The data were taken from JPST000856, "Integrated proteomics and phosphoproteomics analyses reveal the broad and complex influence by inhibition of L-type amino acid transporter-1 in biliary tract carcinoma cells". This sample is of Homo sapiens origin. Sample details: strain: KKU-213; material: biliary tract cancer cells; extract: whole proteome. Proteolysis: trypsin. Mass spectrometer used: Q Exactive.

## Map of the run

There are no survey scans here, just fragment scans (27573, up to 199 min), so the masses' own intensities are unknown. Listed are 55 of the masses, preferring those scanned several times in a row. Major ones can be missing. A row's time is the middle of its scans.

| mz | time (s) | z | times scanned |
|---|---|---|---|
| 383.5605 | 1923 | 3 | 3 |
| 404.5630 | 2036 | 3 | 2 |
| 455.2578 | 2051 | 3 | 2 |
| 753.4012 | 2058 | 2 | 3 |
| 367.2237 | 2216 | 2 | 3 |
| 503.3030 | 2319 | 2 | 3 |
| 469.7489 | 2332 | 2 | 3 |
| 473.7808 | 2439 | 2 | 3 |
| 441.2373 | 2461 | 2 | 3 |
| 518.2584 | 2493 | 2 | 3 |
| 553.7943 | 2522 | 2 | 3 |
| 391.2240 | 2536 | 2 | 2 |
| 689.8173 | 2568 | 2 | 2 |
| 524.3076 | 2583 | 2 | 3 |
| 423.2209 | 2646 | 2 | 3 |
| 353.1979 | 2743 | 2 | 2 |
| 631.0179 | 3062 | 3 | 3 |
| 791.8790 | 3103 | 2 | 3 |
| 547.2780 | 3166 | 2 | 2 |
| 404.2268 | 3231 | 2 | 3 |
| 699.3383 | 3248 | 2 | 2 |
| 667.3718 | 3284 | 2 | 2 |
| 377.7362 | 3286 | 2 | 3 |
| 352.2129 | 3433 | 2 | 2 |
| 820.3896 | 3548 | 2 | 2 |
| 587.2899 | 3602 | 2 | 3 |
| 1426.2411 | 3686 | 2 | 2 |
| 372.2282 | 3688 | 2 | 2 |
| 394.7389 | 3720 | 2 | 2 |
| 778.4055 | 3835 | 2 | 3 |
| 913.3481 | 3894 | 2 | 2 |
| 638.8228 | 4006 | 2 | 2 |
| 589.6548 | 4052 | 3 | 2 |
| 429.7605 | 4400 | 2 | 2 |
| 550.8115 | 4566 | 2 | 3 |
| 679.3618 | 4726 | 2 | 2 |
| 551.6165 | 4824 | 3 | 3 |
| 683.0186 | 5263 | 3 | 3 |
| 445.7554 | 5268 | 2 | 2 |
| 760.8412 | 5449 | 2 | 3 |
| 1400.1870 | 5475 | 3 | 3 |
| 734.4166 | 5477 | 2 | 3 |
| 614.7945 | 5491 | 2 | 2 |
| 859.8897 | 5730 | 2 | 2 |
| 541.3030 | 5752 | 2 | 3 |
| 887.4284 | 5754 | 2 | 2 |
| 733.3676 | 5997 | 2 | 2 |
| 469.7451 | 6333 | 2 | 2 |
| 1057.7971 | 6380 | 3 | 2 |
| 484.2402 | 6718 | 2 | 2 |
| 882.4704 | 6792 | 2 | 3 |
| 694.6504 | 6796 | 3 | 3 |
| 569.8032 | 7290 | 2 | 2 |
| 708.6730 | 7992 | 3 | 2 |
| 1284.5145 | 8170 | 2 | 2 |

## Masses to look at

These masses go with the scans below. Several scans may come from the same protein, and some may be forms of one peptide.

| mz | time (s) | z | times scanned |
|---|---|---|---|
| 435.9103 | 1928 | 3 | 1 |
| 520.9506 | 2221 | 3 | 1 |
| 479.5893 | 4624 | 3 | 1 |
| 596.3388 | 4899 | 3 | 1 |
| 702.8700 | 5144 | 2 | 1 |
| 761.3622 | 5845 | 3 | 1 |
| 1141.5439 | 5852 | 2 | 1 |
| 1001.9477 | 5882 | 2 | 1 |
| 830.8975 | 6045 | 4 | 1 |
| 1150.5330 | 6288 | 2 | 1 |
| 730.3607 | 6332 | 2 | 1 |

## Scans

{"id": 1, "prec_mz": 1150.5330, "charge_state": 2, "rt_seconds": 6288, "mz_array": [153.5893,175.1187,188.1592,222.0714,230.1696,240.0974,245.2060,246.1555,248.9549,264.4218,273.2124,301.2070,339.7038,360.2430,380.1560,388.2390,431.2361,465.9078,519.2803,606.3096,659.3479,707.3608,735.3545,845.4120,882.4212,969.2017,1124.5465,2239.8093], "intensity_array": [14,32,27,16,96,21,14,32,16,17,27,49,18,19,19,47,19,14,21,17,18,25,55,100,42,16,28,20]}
Plausible peptides:
- (tmt)-ASMSEFLESEDGEVEQQR [99%]
Protein: Polycomb protein SUZ12 (SUZ12, Q15022)
Ion assignments: 175.12 is y_1, 230.17 is intact tag, 273.21 is a_1, 301.21 is b_1, 360.24 is a_2, 388.24 is b_2, 431.24 is y_3, 519.28 is b_3, 606.31 is b_4, 659.35 is y_5, 707.36 is a_5, 735.35 is b_5, 845.41 is y_7, 882.42 is b_6, 1124.55 is b_8

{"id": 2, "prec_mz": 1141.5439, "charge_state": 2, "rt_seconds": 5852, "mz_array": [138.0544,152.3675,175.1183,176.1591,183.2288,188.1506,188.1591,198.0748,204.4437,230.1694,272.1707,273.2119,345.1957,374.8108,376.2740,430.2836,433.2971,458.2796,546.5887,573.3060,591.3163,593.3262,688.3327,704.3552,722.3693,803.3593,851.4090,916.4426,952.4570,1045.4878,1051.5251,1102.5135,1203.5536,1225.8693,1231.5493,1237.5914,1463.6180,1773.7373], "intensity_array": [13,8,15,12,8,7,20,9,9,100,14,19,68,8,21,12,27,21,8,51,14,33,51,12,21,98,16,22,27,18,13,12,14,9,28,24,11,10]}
Plausible peptides:
- (tmt)-DIDDDLEGEVTEEC(cam)GK(tmt) [99%]
Protein: Poly(U)-binding-splicing factor PUF60 (PUF60, Q9UHX1)
Ion assignments: 230.17 is intact tag, 345.20 is b_1, 376.27 is y_1, 430.28 is a_2, 433.30 is y_2, 458.28 is b_2, 573.31 is b_3, 593.33 is y_3, 688.33 is b_4, 704.36 is y_4-H2O, 722.37 is y_4, 803.36 is b_5, 851.41 is y_5, 916.44 is b_6, 952.46 is y_6, 1045.49 is b_7, 1051.53 is y_7, 1102.51 is b_8, 1203.55 is a_9, 1231.55 is b_9, 1237.59 is y_9

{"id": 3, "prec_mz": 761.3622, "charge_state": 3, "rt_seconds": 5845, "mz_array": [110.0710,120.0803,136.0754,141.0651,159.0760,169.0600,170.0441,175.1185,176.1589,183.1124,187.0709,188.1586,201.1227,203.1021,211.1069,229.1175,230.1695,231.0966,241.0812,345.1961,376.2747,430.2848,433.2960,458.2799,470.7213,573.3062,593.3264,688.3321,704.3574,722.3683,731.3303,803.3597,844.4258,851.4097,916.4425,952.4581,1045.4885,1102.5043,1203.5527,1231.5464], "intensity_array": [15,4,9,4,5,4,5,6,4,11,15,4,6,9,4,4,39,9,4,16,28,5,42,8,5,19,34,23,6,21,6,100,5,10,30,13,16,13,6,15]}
The same neutral mass as scan 2, at another charge and at about the same time. Recurring here: scan 2's b_8, b_9, y_1, y_2, y_3, y_4, y_5 and y_6.
Plausible peptides:
- (tmt)-DIDDDLEGEVTEEC(cam)GK(tmt) [99%]
Protein: Poly(U)-binding-splicing factor PUF60 (PUF60, Q9UHX1)
Ion assignments: 159.08 is internal EG-CO, 169.06 is internal EG-H2O, 183.11 is internal VT-H2O, 187.07 is internal EG, 201.12 is internal VT, 203.10 is internal TE-CO, 229.12 is internal ID, 230.17 is intact tag, 231.10 is internal TE, 345.20 is b_1, 376.27 is y_1, 430.28 is a_2, 433.30 is y_2, 458.28 is b_2, 573.31 is b_3, 593.33 is y_3, 688.33 is b_4, 704.36 is y_4-H2O, 722.37 is y_4, 803.36 is b_5, 851.41 is y_5, 916.44 is b_6, 952.46 is y_6, 1045.49 is b_7, 1102.50 is b_8, 1203.55 is a_9, 1231.55 is b_9

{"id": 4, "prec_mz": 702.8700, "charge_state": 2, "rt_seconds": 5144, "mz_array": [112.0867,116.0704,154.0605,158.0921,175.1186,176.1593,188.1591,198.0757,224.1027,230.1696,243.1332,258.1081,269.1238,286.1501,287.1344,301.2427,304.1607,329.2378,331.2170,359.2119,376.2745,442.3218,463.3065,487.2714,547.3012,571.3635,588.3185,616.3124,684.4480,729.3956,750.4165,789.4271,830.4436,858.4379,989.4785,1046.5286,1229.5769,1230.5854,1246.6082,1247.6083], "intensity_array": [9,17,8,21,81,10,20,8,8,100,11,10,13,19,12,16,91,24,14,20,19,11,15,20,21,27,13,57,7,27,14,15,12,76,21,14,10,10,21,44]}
Plausible peptides:
- (tmt)-EQELEMLQR [99%]
Protein: Splicing factor Cactin (CACTIN, Q8WUQ7)
Ion assignments: 112.09 is Imm-R-NH3, 158.09 is y_1-NH3, 175.12 is y_1, 230.17 is intact tag, 243.13 is internal EL, 258.11 is internal QE, 286.15 is y_2-NH3, 331.22 is a_1, 359.21 is b_1, 487.27 is b_2, 547.30 is y_4, 588.32 is a_3, 616.31 is b_3, 729.40 is b_4, 789.43 is y_6, 830.44 is a_5, 858.44 is b_5, 989.48 is b_6, 1046.53 is y_8

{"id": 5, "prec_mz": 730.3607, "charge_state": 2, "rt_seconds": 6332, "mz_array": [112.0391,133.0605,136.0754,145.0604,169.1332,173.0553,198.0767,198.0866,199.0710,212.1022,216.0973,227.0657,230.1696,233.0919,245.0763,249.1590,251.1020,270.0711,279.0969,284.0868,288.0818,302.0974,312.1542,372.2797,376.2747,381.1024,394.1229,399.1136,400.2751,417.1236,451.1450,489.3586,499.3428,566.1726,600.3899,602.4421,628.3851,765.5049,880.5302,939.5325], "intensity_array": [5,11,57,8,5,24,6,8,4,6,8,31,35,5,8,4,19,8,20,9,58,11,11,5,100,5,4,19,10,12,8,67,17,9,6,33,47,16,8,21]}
Plausible peptides:
- (ac)-SDGDYDYLIK(tmt) [99%]
Protein: Ras-related protein Rab-27A (RAB27A, P51159)
Ion assignments: 136.08 is Imm-Y, 145.06 is internal DG-CO, 173.06 is internal DG, 227.07 is b_2-H2O, 230.17 is intact tag, 245.08 is b_2, 251.10 is internal DY-CO, 279.10 is internal DY, 284.09 is b_3-H2O, 288.08 is internal DGD, 302.10 is b_3, 376.27 is y_1, 394.12 is internal DYD, 399.11 is b_4-H2O, 417.12 is b_4, 451.15 is internal DGDY, 489.36 is y_2, 602.44 is y_3, 765.50 is y_4, 880.53 is y_5

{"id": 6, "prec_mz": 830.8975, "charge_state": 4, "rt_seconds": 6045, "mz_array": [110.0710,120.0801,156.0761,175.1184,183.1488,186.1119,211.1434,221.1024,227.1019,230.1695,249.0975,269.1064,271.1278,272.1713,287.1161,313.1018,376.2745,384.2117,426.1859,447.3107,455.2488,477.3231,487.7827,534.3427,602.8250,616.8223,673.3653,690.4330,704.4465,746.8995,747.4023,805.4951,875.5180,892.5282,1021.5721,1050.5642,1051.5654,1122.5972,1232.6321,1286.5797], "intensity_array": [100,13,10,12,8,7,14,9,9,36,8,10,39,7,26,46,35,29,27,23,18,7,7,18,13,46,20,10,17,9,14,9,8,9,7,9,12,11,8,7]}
Plausible peptides:
- (tmt)-EK(tmt)EEEELFPESERPEMLSEQEHM [60%]
Protein: Poly(U)-binding-splicing factor PUF60 (PUF60, Q9UHX1), if the peptide is right
Ion assignments: 110.07 is Imm-H, 120.08 is Imm-F, 230.17 is intact tag, 269.11 is y_2-H2O, 287.12 is y_2, 487.78 is b_4^2, 616.82 is b_6^2, 673.37 is b_7^2, 746.90 is b_8^2, 747.40 is b_8^2 13C, 1232.63 is b_6

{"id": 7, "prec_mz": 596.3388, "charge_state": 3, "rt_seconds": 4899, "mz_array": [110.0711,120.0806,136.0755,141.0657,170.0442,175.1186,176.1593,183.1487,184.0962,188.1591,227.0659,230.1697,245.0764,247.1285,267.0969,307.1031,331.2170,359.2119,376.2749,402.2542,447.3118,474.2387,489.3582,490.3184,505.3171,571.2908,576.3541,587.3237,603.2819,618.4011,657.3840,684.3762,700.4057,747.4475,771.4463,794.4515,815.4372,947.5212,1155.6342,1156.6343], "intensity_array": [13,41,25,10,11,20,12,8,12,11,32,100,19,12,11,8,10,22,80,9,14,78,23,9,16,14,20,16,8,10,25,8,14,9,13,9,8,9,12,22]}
Plausible peptides:
- (tmt)-EDPIRAEEELK(tmt) [99%]
Protein: Phospholipase D1 (PLD1, Q13393)
Ion assignments: 230.17 is intact tag, 331.22 is a_1, 359.21 is b_1, 376.27 is y_1, 474.24 is b_2, 489.36 is y_2, 571.29 is b_3, 618.40 is y_3, 657.38 is y_9^2, 684.38 is b_4, 747.45 is y_4, 947.52 is y_6

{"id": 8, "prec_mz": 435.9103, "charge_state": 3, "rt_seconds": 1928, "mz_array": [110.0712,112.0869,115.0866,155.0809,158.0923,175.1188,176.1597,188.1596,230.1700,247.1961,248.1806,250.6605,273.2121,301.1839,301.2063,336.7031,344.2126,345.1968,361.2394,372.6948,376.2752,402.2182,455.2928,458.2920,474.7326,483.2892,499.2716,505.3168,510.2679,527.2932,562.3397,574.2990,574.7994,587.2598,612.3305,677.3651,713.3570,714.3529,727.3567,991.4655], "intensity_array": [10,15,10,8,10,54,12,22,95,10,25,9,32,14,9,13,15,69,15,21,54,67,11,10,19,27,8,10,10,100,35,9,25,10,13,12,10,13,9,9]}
Plausible peptides:
- (tmt)-NREDGEK(tmt) [99%]
Protein: Polycomb protein SUZ12 (SUZ12, Q15022)
Ion assignments: 112.09 is Imm-R-NH3, 230.17 is intact tag, 250.66 is b_2^2, 344.21 is b_1, 372.69 is b_4^2, 376.28 is y_1, 483.29 is b_2-NH3, 505.32 is y_2, 562.34 is y_3, 612.33 is b_3-NH3, 677.37 is y_4, 727.36 is b_4-NH3

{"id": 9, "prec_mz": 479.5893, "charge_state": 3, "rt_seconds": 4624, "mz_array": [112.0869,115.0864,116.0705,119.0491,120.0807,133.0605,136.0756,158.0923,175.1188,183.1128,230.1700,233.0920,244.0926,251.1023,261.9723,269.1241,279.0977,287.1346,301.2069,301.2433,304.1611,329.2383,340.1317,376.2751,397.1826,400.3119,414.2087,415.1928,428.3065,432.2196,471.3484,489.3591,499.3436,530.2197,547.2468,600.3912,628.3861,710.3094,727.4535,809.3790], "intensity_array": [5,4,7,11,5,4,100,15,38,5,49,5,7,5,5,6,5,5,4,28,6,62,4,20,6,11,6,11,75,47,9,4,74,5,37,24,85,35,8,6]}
Plausible peptides:
- (tmt)-VVAEVYDQER [99%]
Protein: Poly(U)-binding-splicing factor PUF60 (PUF60, Q9UHX1)
Ion assignments: 112.09 is Imm-R-NH3, 136.08 is Imm-Y, 158.09 is y_1-NH3, 175.12 is y_1, 230.17 is intact tag, 244.09 is internal DQ, 251.10 is internal YD-CO, 279.10 is internal YD, 287.13 is y_2-NH3, 301.24 is a_1, 304.16 is y_2, 329.24 is b_1, 400.31 is a_2, 414.21 is y_3-H2O, 415.19 is y_3-NH3, 428.31 is b_2, 432.22 is y_3, 471.35 is a_3, 499.34 is b_3, 530.22 is y_4-NH3, 547.25 is y_4, 600.39 is a_4, 628.39 is b_4, 710.31 is y_5, 727.45 is b_5, 809.38 is y_6

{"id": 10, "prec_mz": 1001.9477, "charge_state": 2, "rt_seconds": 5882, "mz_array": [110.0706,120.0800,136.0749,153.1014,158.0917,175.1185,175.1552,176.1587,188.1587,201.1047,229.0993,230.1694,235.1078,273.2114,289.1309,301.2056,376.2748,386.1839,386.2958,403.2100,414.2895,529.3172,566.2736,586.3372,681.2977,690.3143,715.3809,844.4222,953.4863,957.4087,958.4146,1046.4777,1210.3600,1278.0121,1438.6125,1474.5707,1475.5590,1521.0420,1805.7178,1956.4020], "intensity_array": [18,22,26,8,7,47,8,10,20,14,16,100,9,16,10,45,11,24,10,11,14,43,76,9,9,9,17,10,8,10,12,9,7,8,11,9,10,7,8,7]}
Plausible peptides:
- (tmt)-ALDGEESDFEDYPMR [99%]
Protein: Spindle and kinetochore-associated protein 3 (SKA3, Q8IX90)
Ion assignments: 120.08 is Imm-F, 136.07 is Imm-Y, 158.09 is y_1-NH3, 175.12 is y_1, 201.10 is internal PM-CO, 229.10 is internal PM, 230.17 is intact tag, 273.21 is a_1, 289.13 is y_2-NH3, 301.21 is b_1, 386.18 is y_3-NH3, 386.30 is a_2, 403.21 is y_3, 414.29 is b_2, 529.32 is b_3, 566.27 is y_4, 586.34 is b_4, 681.30 is y_5, 715.38 is b_5, 844.42 is b_6, 957.41 is y_7, 958.41 is y_7 13C, 1046.48 is b_8, 1474.57 is y_12

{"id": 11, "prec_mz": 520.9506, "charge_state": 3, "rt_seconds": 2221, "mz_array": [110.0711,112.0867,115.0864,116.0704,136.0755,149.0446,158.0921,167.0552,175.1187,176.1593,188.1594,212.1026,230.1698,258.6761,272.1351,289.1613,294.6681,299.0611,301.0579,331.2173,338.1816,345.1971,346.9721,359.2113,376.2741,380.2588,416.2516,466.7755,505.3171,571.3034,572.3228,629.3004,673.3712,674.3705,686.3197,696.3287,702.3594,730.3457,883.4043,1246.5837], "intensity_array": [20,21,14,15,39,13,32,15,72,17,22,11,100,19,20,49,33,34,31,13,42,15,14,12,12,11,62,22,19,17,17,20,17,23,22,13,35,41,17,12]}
Plausible peptides:
- (tmt)-EK(tmt)DTPNENR [99%]
Protein: Polycomb protein SUZ12 (SUZ12, Q15022)
Ion assignments: 112.09 is Imm-R-NH3, 158.09 is y_1-NH3, 175.12 is y_1, 230.17 is intact tag, 272.14 is y_2-NH3, 289.16 is y_2, 331.22 is a_1, 359.21 is b_1, 416.25 is b_3^2, 466.78 is b_4^2, 572.32 is b_6^2, 629.30 is y_5, 730.35 is y_6

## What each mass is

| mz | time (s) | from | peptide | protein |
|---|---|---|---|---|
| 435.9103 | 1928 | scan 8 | (tmt)-NREDGEK(tmt) | SUZ12 |
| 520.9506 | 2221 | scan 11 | (tmt)-EK(tmt)DTPNENR | SUZ12 |
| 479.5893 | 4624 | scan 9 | (tmt)-VVAEVYDQER | PUF60 |
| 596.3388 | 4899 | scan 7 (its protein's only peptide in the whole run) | (tmt)-EDPIRAEEELK(tmt) | PLD1 (rests on one peptide) |
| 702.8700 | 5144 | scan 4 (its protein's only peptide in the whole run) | (tmt)-EQELEMLQR | CACTIN (rests on one peptide) |
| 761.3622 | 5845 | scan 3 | (tmt)-DIDDDLEGEVTEEC(cam)GK(tmt) | PUF60 |
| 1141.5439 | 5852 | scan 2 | (tmt)-DIDDDLEGEVTEEC(cam)GK(tmt) | PUF60 |
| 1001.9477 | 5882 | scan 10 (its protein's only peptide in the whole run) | (tmt)-ALDGEESDFEDYPMR | SKA3 (rests on one peptide) |
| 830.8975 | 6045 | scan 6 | (tmt)-EK(tmt)EEEELFPESERPEMLSEQEHM (uncertain) | PUF60, if the peptide is right |
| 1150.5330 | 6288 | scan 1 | (tmt)-ASMSEFLESEDGEVEQQR | SUZ12 |
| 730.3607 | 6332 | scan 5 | (ac)-SDGDYDYLIK(tmt) | RAB27A |

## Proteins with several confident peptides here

- Scans 1, 8 and 11: 3 peptides of Polycomb protein SUZ12 (SUZ12, Q15022). These scans cover residues 287-293, 415-423 and 538-555 of its 739 residues.
- Scans 2, 3 and 9: 2 peptides of Poly(U)-binding-splicing factor PUF60 (PUF60, Q9UHX1). These scans cover residues 474-489 and 542-551 of its 559 residues. Scan 6 may belong here too.